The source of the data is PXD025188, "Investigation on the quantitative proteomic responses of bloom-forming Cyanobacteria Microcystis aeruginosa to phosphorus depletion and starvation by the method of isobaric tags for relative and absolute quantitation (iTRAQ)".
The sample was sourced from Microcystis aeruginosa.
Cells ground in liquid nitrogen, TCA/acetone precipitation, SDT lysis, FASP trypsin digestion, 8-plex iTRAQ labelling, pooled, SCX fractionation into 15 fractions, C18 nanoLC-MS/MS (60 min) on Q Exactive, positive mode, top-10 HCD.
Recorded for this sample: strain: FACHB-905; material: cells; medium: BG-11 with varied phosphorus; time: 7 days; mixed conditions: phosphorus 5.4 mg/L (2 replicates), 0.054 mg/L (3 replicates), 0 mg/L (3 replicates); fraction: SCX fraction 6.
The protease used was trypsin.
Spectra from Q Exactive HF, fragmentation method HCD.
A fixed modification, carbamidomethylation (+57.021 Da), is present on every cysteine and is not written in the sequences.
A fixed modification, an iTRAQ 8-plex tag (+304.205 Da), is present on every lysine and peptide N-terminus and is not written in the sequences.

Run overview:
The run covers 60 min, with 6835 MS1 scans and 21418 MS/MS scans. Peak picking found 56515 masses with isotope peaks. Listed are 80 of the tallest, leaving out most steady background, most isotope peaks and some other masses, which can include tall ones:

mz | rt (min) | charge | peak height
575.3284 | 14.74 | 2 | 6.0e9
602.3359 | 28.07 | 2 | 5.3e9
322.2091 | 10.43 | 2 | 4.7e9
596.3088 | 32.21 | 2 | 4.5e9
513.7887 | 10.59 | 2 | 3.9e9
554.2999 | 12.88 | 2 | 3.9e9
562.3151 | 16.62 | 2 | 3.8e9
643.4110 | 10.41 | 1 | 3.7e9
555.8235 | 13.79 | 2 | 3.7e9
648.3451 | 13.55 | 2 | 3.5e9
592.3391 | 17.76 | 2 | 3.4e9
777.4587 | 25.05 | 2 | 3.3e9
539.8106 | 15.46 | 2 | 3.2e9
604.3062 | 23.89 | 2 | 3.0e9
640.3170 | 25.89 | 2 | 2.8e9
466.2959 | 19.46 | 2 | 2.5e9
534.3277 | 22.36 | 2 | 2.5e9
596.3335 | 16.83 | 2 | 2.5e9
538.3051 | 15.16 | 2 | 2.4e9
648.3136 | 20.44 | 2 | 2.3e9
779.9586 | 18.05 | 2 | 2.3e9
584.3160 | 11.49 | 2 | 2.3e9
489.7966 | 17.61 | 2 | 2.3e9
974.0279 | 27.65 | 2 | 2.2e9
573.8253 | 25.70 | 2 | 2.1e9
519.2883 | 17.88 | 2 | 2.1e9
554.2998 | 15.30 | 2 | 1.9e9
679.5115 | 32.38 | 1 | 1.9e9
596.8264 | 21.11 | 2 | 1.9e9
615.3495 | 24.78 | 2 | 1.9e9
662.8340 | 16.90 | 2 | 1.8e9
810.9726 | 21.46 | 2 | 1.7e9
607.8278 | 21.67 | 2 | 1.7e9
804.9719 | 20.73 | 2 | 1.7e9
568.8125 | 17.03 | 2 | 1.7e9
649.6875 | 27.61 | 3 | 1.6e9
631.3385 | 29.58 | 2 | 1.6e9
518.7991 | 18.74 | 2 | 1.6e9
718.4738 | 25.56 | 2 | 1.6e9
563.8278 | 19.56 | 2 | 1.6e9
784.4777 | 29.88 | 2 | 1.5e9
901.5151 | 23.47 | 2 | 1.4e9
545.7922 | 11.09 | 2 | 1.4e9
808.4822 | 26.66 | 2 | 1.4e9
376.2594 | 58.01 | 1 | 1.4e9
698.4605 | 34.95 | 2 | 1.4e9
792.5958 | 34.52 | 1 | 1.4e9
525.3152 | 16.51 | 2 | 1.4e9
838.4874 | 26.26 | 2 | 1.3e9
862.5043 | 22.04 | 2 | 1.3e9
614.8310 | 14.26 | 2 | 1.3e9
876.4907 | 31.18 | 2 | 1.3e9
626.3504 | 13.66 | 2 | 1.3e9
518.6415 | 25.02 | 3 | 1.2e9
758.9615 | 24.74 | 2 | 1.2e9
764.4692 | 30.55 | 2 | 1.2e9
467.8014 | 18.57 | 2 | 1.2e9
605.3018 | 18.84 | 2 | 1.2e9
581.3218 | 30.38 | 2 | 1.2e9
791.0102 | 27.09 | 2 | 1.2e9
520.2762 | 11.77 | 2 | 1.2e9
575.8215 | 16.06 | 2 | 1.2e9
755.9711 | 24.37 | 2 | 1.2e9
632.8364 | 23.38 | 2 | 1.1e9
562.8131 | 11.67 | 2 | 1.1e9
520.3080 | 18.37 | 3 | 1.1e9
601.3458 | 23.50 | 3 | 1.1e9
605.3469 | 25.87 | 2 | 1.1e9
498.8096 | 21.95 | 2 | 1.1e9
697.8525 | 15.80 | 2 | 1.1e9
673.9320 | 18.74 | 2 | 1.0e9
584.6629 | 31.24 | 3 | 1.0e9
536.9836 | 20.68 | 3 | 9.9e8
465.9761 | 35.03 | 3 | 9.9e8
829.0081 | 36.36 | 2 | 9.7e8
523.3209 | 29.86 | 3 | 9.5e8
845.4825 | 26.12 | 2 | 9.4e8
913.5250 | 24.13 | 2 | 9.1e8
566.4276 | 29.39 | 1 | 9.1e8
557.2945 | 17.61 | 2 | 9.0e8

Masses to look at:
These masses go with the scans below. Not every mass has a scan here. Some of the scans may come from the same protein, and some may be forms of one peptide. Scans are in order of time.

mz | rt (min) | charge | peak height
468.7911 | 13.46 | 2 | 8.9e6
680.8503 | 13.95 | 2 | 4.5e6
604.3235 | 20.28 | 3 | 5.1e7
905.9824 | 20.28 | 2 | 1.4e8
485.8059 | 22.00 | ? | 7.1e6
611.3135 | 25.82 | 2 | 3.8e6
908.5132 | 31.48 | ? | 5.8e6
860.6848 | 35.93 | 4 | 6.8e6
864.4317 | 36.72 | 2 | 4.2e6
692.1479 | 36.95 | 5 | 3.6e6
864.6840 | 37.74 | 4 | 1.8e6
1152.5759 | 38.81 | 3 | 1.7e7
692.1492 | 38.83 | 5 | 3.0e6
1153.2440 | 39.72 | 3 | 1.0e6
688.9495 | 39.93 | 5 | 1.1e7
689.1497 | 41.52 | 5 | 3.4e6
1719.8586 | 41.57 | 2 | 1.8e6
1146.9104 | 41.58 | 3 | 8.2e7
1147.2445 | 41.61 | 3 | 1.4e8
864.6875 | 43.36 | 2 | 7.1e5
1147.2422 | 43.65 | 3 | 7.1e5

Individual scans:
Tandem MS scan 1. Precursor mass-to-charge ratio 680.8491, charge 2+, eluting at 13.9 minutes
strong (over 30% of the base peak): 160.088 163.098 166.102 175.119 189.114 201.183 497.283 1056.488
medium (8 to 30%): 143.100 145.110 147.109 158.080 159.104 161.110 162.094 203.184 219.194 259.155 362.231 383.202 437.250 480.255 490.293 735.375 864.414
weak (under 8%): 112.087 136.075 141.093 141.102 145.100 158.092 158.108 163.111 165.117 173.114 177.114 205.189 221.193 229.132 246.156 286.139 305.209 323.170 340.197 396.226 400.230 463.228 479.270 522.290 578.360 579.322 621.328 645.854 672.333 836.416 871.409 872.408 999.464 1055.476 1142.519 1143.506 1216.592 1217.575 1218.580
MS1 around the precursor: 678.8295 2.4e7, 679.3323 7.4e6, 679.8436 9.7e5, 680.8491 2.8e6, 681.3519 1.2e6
Peptide: GQMNEPPGAR 99%
Peaks accounted for:
y(5) 497.283
y(1) 175.119
y(5)-NH3 480.255
b(5) 864.414
b(4) 735.375
b(1) 362.231
b(2) 490.293
y(4)-NH3 383.202
y(1)-NH3 158.092
y(4) 400.230
y(2) 246.156
b(3) 621.328
immonium R-NH3 112.087
y(2)-NH3 229.132
y(9) 999.464
precursor-NH3^2 672.333
internal PPGA 323.170
y(8) 871.409

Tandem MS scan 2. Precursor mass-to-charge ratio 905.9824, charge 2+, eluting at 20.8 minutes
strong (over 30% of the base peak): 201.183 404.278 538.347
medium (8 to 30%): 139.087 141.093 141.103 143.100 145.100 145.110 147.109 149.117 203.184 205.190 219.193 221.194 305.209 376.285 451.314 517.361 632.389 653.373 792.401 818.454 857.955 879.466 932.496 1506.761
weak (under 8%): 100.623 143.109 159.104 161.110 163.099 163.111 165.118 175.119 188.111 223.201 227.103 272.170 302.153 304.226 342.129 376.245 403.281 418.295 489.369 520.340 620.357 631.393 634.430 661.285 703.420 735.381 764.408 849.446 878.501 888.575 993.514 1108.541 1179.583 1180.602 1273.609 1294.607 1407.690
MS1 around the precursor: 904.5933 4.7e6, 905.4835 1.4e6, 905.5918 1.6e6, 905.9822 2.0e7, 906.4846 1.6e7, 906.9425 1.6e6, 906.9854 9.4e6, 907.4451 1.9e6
Peptide: VIN[+0.9840]ADNPEDSK 99%
Peaks accounted for:
b(1) 404.278
y(2) 538.347
b(3) 632.389
whole tag 305.209
b(2) 517.361
b(5) 818.454
b(6) 932.496
a(1) 376.285
y(5) 879.466
y(1) 451.314
y(3) 653.373
y(6) 993.514
internal PED 342.129
y(8) 1179.583
b(4) 703.420
y(9) 1294.607
y(10) 1407.690
a(2) 489.369
y(4)-H2O 764.408
internal PE 227.103
y(7) 1108.541
b(9) 1273.609
y(2)-H2O 520.340

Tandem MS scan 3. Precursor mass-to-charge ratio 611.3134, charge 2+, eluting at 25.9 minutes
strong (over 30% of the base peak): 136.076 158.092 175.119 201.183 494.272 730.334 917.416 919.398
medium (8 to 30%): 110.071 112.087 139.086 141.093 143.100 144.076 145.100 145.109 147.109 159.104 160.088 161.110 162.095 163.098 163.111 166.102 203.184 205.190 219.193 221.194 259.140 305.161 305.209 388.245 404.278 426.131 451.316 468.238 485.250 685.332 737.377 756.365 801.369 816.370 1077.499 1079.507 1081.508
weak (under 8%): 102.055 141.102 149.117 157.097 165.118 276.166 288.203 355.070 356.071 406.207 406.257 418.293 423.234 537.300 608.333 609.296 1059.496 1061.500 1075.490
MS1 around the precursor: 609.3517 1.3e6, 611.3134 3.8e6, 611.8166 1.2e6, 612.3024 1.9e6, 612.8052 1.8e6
Peptide: TMAEYFR 95%
Peaks accounted for:
y(1) 175.119
y(1)-NH3 158.092
immonium Y 136.076
immonium R-NH3 112.087
y(3) 485.250
y(2)-NH3 305.161
b(4) 737.377
y(5) 685.332
y(6) 816.370
b(1) 406.257
b(3) 608.333
immonium E 102.055
b(2) 537.300

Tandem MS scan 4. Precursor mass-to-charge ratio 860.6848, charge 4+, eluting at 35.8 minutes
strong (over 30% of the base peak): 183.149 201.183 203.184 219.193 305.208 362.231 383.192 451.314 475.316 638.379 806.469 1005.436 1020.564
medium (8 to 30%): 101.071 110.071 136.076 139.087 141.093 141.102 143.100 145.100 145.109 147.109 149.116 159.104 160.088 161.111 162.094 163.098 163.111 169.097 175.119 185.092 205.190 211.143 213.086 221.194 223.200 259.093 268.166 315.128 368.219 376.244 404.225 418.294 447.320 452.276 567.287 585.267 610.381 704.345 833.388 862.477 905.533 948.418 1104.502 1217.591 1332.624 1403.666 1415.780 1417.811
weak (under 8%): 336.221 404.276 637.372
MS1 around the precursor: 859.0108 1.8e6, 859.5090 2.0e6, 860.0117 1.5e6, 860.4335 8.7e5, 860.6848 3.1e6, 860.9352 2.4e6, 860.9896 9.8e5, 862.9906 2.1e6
Peptide: GIYPAVDPLGSTSTMLQADIVGDEHYGTAR as its M+1 isotope 98%
Peaks accounted for:
b(3) 638.379
b(2) 475.316
y(9) 1005.436
internal PAVD 383.192
b(7) 1020.564
b(5) 806.469
b(1) 362.231
internal PL-CO 183.149
immonium Y 136.076
y(7) 833.388
y(10) 1104.502
a(2) 447.320
y(1) 175.119
internal PA 169.097
y(4) 404.225
internal PAV 268.166
y(6) 704.345
a(3) 610.381
internal PA-CO 141.102
internal DP-CO 185.092
y(5) 567.287
b(6) 905.533
y(12) 1332.624
internal PL 211.143
y(11) 1217.591
internal DP 213.086
immonium H 110.071
immonium Q 101.071
internal QAD 315.128
y(8) 948.418

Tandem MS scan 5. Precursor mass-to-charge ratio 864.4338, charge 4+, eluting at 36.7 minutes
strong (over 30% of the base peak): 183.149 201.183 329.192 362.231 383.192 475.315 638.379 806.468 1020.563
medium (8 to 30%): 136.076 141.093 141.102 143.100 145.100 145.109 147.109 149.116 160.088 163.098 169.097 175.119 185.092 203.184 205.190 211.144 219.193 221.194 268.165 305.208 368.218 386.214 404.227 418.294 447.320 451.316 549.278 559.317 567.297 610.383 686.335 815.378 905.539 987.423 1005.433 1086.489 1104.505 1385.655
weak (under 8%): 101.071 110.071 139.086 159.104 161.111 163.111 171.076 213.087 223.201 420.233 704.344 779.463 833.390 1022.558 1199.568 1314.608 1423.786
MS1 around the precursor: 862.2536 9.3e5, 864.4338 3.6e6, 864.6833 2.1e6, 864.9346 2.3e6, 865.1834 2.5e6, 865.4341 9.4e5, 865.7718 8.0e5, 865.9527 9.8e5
Peptide: GIYPAVDPLGSTSTM[+15.9949]LQADIVGDEHYGTAR 90%
Peaks accounted for:
b(3) 638.379
b(2) 475.315
b(7) 1020.563
y(3)-H2O 329.192
internal PAVD 383.192
b(1) 362.231
b(5) 806.468
internal PL-CO 183.149
y(1) 175.119
a(2) 447.320
immonium Y 136.076
internal PAV 268.165
y(9)-H2O 987.423
internal PA 169.097
b(6) 905.539
y(5) 567.297
a(3) 610.383
internal PL 211.144
y(4)-H2O 386.214
y(7)-H2O 815.378
y(9) 1005.433
y(10)-H2O 1086.489
internal PA-CO 141.102
y(5)-H2O 549.278
internal DP-CO 185.092
y(10) 1104.505
y(4) 404.227
y(6)-H2O 686.335
y(13)-H2O 1385.655
y(6) 704.344
y(11)-H2O 1199.568
internal DP 213.087
immonium Q 101.071
y(12)-H2O 1314.608
immonium H 110.071
y(7) 833.390

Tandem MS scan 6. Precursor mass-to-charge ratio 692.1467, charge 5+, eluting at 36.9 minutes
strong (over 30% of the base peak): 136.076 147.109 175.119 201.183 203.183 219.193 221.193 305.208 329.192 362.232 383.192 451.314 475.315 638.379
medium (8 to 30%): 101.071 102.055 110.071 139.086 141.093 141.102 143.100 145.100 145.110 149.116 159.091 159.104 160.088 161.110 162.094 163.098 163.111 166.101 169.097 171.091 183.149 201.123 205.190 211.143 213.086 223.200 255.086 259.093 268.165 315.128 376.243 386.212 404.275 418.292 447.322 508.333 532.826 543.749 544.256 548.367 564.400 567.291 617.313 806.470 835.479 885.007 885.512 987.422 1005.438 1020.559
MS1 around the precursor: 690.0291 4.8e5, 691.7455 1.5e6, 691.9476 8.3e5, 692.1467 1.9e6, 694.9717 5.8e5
Peptide: GIYPAVDPLGSTSTM[+15.9949]LQADIVGDEHYGTAR as its M+2 isotope 85%
Peaks accounted for:
immonium Y 136.076
b(2) 475.315
b(3) 638.379
y(1) 175.119
y(3)-H2O 329.192
internal PAVD 383.192
b(1) 362.232
a(2) 447.322
b(5) 806.470
immonium Q 101.071
y(9)-H2O 987.422
b(7) 1020.559
immonium H 110.071
internal PAV 268.165
internal QAD 315.128
y(4)-H2O 386.212
immonium E 102.055
y(10)-H2O^2 isotope 544.256
y(9) 1005.438
y(10)-H2O^2 543.749
y(5) 567.291

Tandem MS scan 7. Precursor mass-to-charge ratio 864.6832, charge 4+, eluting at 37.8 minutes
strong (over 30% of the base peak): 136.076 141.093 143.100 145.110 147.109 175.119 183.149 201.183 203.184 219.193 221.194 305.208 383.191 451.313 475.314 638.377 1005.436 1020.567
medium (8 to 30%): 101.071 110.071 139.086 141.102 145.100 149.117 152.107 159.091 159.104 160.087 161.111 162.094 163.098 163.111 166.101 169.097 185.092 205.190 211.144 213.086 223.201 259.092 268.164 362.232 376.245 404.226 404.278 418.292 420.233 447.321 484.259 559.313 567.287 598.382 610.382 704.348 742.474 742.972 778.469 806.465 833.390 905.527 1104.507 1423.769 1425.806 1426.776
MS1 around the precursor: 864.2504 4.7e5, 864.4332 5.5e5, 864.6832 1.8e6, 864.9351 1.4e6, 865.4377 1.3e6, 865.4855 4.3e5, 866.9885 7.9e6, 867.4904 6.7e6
Peptide: GIYPAVDPLGSTSTM[+15.9949]LQADIVGDEHYGTAR as its M+1 isotope 90%
Peaks accounted for:
b(3) 638.377
b(2) 475.314
b(7) 1020.567
y(1) 175.119
y(9) 1005.436
immonium Y 136.076
internal PAVD 383.191
b(1) 362.232
y(10) 1104.507
b(5) 806.465
immonium H 110.071
y(5) 567.287
a(2) 447.321
b(6) 905.527
y(7) 833.390
immonium Q 101.071
a(5) 778.469
internal PAV 268.164
a(3) 610.382
y(6) 704.348
y(4) 404.226

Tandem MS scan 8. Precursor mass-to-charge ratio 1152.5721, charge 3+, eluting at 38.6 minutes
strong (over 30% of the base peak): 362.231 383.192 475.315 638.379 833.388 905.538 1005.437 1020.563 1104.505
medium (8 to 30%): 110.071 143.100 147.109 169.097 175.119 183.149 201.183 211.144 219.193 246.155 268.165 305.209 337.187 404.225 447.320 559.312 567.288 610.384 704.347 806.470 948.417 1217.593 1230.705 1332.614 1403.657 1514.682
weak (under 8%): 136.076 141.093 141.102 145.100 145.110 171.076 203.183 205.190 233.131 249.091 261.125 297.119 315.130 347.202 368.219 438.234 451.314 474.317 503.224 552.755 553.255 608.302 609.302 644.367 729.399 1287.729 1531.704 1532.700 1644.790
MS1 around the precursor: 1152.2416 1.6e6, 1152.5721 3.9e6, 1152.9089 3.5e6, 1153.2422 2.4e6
Peptide: GIYPAVDPLGSTSTM[+15.9949]LQADIVGDEHYGTAR as its M+1 isotope 99%
Peaks accounted for:
b(3) 638.379
b(2) 475.315
b(7) 1020.563
b(1) 362.231
y(9) 1005.437
y(7) 833.388
y(10) 1104.505
b(6) 905.538
internal PAVD 383.192
y(4) 404.225
y(5) 567.288
a(2) 447.320
b(5) 806.470
y(6) 704.347
internal PAV 268.165
y(13) 1403.657
a(3) 610.384
y(1) 175.119
y(12) 1332.614
y(11) 1217.593
internal PL-CO 183.149
y(8) 948.417
internal PA 169.097
b(9) 1230.705
internal PL 211.144
y(2) 246.155
whole tag 305.209
y(14)-NH3 1514.682
immonium H 110.071
y(10)^2 isotope 553.255
b(10) 1287.729
y(10)^2 552.755
immonium Y 136.076
internal TM[+15.9949] 249.091
y(15) 1644.790
internal PA-CO 141.102
internal YP 261.125
internal QAD 315.130
y(9)^2 503.224
y(14) isotope 1532.700
y(11)^2 609.302
y(3) 347.202
y(14) 1531.704

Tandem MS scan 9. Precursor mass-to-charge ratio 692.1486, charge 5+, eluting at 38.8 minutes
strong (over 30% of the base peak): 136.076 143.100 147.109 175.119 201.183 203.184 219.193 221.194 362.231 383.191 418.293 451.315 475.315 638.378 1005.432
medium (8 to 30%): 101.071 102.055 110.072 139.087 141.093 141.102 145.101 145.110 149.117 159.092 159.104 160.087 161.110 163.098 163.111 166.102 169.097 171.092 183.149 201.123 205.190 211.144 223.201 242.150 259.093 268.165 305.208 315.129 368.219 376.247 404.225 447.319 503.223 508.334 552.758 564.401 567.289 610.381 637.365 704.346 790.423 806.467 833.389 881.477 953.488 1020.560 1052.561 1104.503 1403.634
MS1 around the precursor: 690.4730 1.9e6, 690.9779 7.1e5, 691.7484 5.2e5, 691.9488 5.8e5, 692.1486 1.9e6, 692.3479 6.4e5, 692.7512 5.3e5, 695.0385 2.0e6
Peptide: GIYPAVDPLGSTSTM[+15.9949]LQADIVGDEHYGTAR as its M+2 isotope 90%
Peaks accounted for:
immonium Y 136.076
b(3) 638.378
b(2) 475.315
b(1) 362.231
internal PAVD 383.191
y(1) 175.119
y(9) 1005.432
b(5) 806.467
y(10) 1104.503
a(2) 447.319
y(5) 567.289
b(7) 1020.560
y(10)^2 552.758
y(4) 404.225
a(3) 610.381
immonium Q 101.071
y(6) 704.346
y(7) 833.389
internal PAV 268.165
immonium E 102.055
immonium H 110.072
internal QAD 315.129
y(13) 1403.634
y(9)^2 503.223

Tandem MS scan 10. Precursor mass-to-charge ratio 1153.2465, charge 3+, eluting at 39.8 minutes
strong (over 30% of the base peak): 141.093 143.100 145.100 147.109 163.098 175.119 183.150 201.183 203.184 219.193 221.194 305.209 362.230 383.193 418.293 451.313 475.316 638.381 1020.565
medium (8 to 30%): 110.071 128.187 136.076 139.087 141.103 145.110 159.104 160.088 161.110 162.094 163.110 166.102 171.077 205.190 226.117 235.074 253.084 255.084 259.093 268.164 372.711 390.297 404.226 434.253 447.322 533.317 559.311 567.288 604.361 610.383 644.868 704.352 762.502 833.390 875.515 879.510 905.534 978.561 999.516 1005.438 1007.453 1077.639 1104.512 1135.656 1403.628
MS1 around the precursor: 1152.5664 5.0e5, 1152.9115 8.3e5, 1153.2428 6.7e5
Peptide: GIYPAVDPLGSTSTM[+15.9949]LQADIVGDEHYGTAR as its M+3 isotope 90%
Peaks accounted for:
b(2) 475.316
b(3) 638.381
b(7) 1020.565
b(1) 362.230
y(1) 175.119
internal PAVD 383.193
y(9) 1005.438
immonium H 110.071
y(7) 833.390
immonium Y 136.076
y(6) 704.352
b(6) 905.534
y(4) 404.226
y(10) 1104.512
y(5) 567.288
internal PAV 268.164
y(13) 1403.628
a(2) 447.322
a(3) 610.383

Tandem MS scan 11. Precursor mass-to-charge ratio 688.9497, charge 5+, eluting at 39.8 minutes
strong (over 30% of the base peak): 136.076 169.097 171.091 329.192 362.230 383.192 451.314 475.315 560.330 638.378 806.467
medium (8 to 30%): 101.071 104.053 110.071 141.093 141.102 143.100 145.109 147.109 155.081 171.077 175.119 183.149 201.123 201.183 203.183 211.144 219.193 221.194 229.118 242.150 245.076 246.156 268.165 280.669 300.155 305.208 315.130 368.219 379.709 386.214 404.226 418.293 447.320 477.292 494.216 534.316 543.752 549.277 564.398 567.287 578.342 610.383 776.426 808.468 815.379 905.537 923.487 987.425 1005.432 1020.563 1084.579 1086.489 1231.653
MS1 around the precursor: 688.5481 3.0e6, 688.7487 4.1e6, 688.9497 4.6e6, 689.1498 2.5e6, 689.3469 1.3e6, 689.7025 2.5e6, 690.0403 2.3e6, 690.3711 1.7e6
Peptide: GIYPAVDPLGSTSTMLQADIVGDEHYGTAR as its M+2 isotope 90%
Peaks accounted for:
b(2) 475.315
b(3) 638.378
immonium Y 136.076
y(3)-H2O 329.192
b(1) 362.230
internal PAVD 383.192
b(5) 806.467
internal PA 169.097
immonium M 104.053
y(1) 175.119
internal PL-CO 183.149
b(7) 1020.563
a(2) 447.320
y(9)-H2O 987.425
internal PAV 268.165
internal PA-CO 141.102
y(9) 1005.432
internal LQ 242.150
y(4)-H2O 386.214
a(3) 610.383
internal DI-CO 201.123
y(5)-H2O 549.277
immonium Q 101.071
y(4) 404.226
y(10)-H2O 1086.489
y(10)-H2O^2 543.752
internal PL 211.144
internal QAD 315.130
internal ADI 300.155
y(5) 567.287
y(9)-H2O^2 494.216
immonium H 110.071
b(6) 905.537
y(7)-H2O 815.379
internal DE 245.076
internal DI 229.118
y(2) 246.156

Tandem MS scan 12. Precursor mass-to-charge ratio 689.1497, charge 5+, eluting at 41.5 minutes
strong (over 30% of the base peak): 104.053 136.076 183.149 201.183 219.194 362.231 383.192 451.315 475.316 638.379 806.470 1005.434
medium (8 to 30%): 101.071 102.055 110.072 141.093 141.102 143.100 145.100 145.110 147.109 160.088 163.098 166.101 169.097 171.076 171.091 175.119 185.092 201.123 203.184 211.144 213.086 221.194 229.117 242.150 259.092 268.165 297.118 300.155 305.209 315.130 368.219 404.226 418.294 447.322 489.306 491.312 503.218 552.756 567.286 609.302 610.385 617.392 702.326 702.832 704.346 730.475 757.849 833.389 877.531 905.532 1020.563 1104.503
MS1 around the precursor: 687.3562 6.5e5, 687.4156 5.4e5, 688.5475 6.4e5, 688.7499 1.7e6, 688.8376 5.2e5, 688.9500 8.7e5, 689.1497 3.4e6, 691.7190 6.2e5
Peptide: GIYPAVDPLGSTSTMLQADIVGDEHYGTAR as its M+3 isotope 95%
Peaks accounted for:
b(2) 475.316
b(3) 638.379
immonium Y 136.076
b(1) 362.231
y(9) 1005.434
internal PAVD 383.192
immonium M 104.053
b(5) 806.470
internal PL-CO 183.149
a(2) 447.322
internal PA 169.097
y(4) 404.226
b(7) 1020.563
y(10) 1104.503
internal PAV 268.165
y(5) 567.286
y(1) 175.119
internal DI-CO 201.123
internal PA-CO 141.102
y(7) 833.389
y(6) 704.346
whole tag 305.209
immonium Q 101.071
y(10)^2 552.756
internal LQ 242.150
a(3) 610.385
y(9)^2 503.218
immonium H 110.072
internal PL 211.144
internal QAD 315.130
b(6) 905.532
internal DI 229.117
internal ADI 300.155
y(14)-NH3^2 757.849
immonium E 102.055
internal DP 213.086
y(11)^2 609.302
internal DP-CO 185.092
y(13)^2 isotope 702.832
y(13)^2 702.326

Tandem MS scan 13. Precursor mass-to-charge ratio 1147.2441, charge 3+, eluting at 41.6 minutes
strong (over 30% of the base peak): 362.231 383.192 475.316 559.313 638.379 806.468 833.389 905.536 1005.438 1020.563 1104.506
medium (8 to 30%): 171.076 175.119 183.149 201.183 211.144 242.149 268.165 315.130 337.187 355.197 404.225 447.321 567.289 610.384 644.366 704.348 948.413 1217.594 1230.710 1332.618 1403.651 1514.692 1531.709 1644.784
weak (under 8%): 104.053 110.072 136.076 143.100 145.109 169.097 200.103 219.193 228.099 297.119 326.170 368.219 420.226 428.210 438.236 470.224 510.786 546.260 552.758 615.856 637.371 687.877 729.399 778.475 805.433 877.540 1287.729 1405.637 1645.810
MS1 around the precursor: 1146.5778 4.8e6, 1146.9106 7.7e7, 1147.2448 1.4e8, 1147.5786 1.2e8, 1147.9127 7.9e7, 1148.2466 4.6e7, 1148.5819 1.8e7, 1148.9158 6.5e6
Peptide: GIYPAVDPLGSTSTMLQADIVGDEHYGTAR as its M+1 isotope 99%
Peaks accounted for:
b(3) 638.379
b(7) 1020.563
b(2) 475.316
y(9) 1005.438
b(1) 362.231
b(6) 905.536
y(7) 833.389
internal PAVD 383.192
b(5) 806.468
y(10) 1104.506
internal PAV 268.165
a(2) 447.321
y(4) 404.225
y(6) 704.348
y(5) 567.289
internal PL-CO 183.149
y(12) 1332.618
a(3) 610.384
y(13) 1403.651
y(11) 1217.594
y(1) 175.119
internal PL 211.144
b(9) 1230.710
internal QAD 315.130
internal LQ 242.149
y(8) 948.413
y(14) 1531.709
y(15) 1644.784
y(14)-NH3 1514.692
internal PLGS 355.197
immonium M 104.053
b(10) 1287.729
internal PA 169.097
y(10)^2 552.758
internal LQAD 428.210
a(5) 778.475
a(6) 877.540
immonium Y 136.076
immonium H 110.072
internal DPL 326.170
internal QA 200.103

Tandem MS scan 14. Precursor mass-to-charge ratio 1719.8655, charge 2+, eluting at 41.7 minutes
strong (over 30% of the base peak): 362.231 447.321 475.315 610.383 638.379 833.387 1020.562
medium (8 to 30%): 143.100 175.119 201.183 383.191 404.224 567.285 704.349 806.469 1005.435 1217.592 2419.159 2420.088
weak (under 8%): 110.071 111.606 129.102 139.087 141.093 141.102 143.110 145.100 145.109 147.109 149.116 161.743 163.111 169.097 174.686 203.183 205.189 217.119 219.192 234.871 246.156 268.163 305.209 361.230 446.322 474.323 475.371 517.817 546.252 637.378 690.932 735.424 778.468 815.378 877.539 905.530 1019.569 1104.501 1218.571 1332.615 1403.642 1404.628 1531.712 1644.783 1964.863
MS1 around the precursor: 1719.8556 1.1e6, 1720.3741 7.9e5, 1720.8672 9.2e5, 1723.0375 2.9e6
Relative to scan 5, this peptide measures about 15.99 Da lighter. Shared peaks include that scan's b(7), y(1), y(4), y(5), y(6), y(7), y(9) and y(10).
Peptide: GIYPAVDPLGSTSTMLQADIVGDEHYGTAR 90%
Peaks accounted for:
b(1) 362.231
b(2) 475.315
b(3) 638.379
a(2) 447.321
y(7) 833.387
b(7) 1020.562
a(3) 610.383
y(6) 704.349
y(11) 1217.592
b(5) 806.469
y(9) 1005.435
y(23) 2419.159
y(5) 567.285
y(1) 175.119
y(4) 404.224
internal PAVD 383.191
y(10) 1104.501
whole tag 305.209
b(6) 905.530
internal PA 169.097
b(4) 735.424
internal PA-CO 141.102
a(6) 877.539
y(13) 1403.642
y(7)-H2O 815.378
internal PAV 268.163
a(5) 778.468
y(15) 1644.783
immonium H 110.071
y(12) 1332.615
y(14) 1531.712
y(2) 246.156

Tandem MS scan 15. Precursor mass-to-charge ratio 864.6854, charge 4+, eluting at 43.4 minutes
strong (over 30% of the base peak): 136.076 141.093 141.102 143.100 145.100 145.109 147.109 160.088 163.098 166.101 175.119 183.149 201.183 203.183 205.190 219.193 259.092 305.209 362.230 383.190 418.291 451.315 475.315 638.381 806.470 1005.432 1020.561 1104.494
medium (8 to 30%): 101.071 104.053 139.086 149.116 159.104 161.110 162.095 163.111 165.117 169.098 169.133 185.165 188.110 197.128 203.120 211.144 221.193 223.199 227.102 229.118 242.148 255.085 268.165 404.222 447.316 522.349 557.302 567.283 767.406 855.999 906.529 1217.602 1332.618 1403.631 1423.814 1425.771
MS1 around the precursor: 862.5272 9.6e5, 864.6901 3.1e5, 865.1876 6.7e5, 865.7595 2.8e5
Peptide: GIYPAVDPLGSTSTM[+15.9949]LQADIVGDEHYGTAR as its M+1 isotope 90%
Peaks accounted for:
b(3) 638.381
b(2) 475.315
immonium Y 136.076
internal PAVD 383.190
b(7) 1020.561
whole tag 305.209
b(5) 806.470
y(1) 175.119
y(10) 1104.494
y(9) 1005.432
b(1) 362.230
immonium Q 101.071
y(4) 404.222
internal PAV 268.165
a(2) 447.316
y(13) 1403.631
immonium M 104.053
y(12) 1332.618
y(5) 567.283
y(11) 1217.602

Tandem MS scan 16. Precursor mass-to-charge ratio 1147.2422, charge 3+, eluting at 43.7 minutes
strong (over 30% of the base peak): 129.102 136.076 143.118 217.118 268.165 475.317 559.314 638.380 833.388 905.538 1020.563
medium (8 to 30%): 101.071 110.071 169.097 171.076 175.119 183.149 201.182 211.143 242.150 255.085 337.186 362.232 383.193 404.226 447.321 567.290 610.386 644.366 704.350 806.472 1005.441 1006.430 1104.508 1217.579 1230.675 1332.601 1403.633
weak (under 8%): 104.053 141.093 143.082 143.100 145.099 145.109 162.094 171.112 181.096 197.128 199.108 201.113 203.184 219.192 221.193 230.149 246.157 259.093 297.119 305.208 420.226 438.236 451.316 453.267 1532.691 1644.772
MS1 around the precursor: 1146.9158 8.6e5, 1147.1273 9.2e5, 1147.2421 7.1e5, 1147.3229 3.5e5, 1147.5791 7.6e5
Peptide: GIYPAVDPLGSTSTMLQADIVGDEHYGTAR as its M+1 isotope 90%; else GIYPAVDPLGSTSTMLQ[+0.9840]ADIVGDEHYGTAR 10%
A deamidated peptide is hard to tell from a heavier isotope of the unmodified one.
Peaks accounted for (best match):
b(7) 1020.563
b(3) 638.380
immonium Y 136.076
b(2) 475.317
b(6) 905.538
internal PAV 268.165
y(7) 833.388
internal AV-CO 143.118
internal PAVD 383.193
y(9) 1005.441
immonium H 110.071
b(1) 362.232
y(1) 175.119
b(5) 806.472
a(2) 447.321
y(10) 1104.508
y(6) 704.350
internal PL-CO 183.149
y(4) 404.226
y(11) 1217.579
y(13) 1403.633
y(12) 1332.601
a(3) 610.386
y(5) 567.290
internal PA 169.097
internal LQ 242.150
immonium Q 101.071
internal PL 211.143
y(15) 1644.772
internal AV 171.112
immonium M 104.053
y(2) 246.157

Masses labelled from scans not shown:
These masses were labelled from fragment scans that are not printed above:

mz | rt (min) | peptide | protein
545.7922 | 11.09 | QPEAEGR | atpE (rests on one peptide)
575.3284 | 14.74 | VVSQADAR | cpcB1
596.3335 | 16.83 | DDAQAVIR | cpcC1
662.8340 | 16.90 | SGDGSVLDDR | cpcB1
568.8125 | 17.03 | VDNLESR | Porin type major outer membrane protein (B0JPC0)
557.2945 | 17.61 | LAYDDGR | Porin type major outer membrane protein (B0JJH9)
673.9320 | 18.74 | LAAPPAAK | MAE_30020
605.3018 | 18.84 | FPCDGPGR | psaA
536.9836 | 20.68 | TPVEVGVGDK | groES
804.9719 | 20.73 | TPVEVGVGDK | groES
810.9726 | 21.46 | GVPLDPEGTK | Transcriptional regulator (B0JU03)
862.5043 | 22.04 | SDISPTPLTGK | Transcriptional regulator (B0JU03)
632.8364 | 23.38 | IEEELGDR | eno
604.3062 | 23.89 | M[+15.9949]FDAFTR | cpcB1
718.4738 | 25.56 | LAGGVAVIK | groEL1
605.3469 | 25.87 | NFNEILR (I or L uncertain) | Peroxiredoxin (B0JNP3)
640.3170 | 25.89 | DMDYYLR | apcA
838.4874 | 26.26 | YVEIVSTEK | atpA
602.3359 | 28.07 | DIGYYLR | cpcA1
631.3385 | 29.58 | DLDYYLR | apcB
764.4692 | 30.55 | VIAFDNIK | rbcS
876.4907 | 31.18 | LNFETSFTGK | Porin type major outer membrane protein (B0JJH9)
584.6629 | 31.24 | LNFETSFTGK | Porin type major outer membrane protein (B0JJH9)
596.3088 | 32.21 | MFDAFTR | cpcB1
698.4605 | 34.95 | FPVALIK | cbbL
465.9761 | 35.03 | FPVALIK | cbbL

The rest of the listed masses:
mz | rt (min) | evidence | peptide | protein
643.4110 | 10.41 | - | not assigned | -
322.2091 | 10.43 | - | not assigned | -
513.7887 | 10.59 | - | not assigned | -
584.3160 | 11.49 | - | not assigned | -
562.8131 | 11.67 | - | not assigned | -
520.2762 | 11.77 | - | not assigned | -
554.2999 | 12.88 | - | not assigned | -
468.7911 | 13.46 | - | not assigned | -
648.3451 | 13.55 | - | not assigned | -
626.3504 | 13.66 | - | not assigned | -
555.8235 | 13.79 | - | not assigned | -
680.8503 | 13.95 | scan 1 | GQMNEPPGAR | atpD
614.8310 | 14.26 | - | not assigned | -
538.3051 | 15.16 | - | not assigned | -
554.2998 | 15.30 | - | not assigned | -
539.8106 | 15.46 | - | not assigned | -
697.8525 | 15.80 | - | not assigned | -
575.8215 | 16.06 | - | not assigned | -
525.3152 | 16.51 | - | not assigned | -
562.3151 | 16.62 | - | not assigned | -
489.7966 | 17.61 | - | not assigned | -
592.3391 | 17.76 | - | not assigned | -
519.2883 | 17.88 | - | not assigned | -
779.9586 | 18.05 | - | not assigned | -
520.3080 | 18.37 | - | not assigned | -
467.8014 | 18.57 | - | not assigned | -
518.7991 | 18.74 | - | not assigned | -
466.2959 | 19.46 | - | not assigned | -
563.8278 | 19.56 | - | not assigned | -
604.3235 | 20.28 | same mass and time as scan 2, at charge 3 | VIN[+0.9840]ADNPEDSK | atpD
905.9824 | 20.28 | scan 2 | VIN[+0.9840]ADNPEDSK | atpD
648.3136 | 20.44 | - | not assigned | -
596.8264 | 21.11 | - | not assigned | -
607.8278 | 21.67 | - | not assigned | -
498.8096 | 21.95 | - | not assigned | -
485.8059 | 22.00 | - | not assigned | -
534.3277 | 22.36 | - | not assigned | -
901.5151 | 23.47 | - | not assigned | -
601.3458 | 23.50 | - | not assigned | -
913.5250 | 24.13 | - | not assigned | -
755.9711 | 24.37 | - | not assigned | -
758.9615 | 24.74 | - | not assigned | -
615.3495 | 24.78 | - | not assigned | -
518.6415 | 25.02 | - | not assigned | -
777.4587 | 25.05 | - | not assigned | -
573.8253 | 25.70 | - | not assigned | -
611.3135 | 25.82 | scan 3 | TMAEYFR | atpD
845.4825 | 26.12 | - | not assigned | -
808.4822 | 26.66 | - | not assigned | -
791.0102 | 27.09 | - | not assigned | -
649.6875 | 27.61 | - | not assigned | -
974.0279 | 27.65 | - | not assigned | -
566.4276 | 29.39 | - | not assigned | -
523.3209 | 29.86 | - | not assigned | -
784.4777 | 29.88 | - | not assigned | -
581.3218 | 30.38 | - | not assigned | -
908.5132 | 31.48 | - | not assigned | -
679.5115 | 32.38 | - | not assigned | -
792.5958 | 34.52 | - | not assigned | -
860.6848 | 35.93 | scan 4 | GIYPAVDPLGSTSTMLQADIVGDEHYGTAR as its M+1 isotope | atpD
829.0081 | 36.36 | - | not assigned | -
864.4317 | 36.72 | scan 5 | GIYPAVDPLGSTSTM[+15.9949]LQADIVGDEHYGTAR | atpD
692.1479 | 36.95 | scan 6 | GIYPAVDPLGSTSTM[+15.9949]LQADIVGDEHYGTAR as its M+2 isotope | atpD
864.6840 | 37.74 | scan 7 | GIYPAVDPLGSTSTM[+15.9949]LQADIVGDEHYGTAR as its M+1 isotope | atpD
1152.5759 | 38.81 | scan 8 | GIYPAVDPLGSTSTM[+15.9949]LQADIVGDEHYGTAR as its M+1 isotope | atpD
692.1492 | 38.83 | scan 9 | GIYPAVDPLGSTSTM[+15.9949]LQADIVGDEHYGTAR as its M+2 isotope | atpD
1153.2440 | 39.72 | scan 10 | GIYPAVDPLGSTSTM[+15.9949]LQADIVGDEHYGTAR as its M+3 isotope | atpD
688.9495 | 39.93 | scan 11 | GIYPAVDPLGSTSTMLQADIVGDEHYGTAR as its M+2 isotope | atpD
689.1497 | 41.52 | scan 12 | GIYPAVDPLGSTSTMLQADIVGDEHYGTAR as its M+3 isotope | atpD
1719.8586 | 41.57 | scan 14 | GIYPAVDPLGSTSTMLQADIVGDEHYGTAR | atpD
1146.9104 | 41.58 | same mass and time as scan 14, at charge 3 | GIYPAVDPLGSTSTMLQADIVGDEHYGTAR | atpD
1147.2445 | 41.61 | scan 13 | GIYPAVDPLGSTSTMLQADIVGDEHYGTAR as its M+1 isotope | atpD
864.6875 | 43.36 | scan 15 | GIYPAVDPLGSTSTM[+15.9949]LQADIVGDEHYGTAR as its M+1 isotope | atpD
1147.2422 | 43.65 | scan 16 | GIYPAVDPLGSTSTMLQADIVGDEHYGTAR as its M+1 isotope | atpD
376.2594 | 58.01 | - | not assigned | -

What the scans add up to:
- Scans 1, 2, 3, 4, 5, 6, 7, 8, 9, 10, 11, 12, 13, 14, 15 and 16: 4 peptides of ATP synthase subunit beta (atpD, B0JFM7). These scans cover residues 210-220, 226-235, 244-250 and 349-378 of its 482 residues.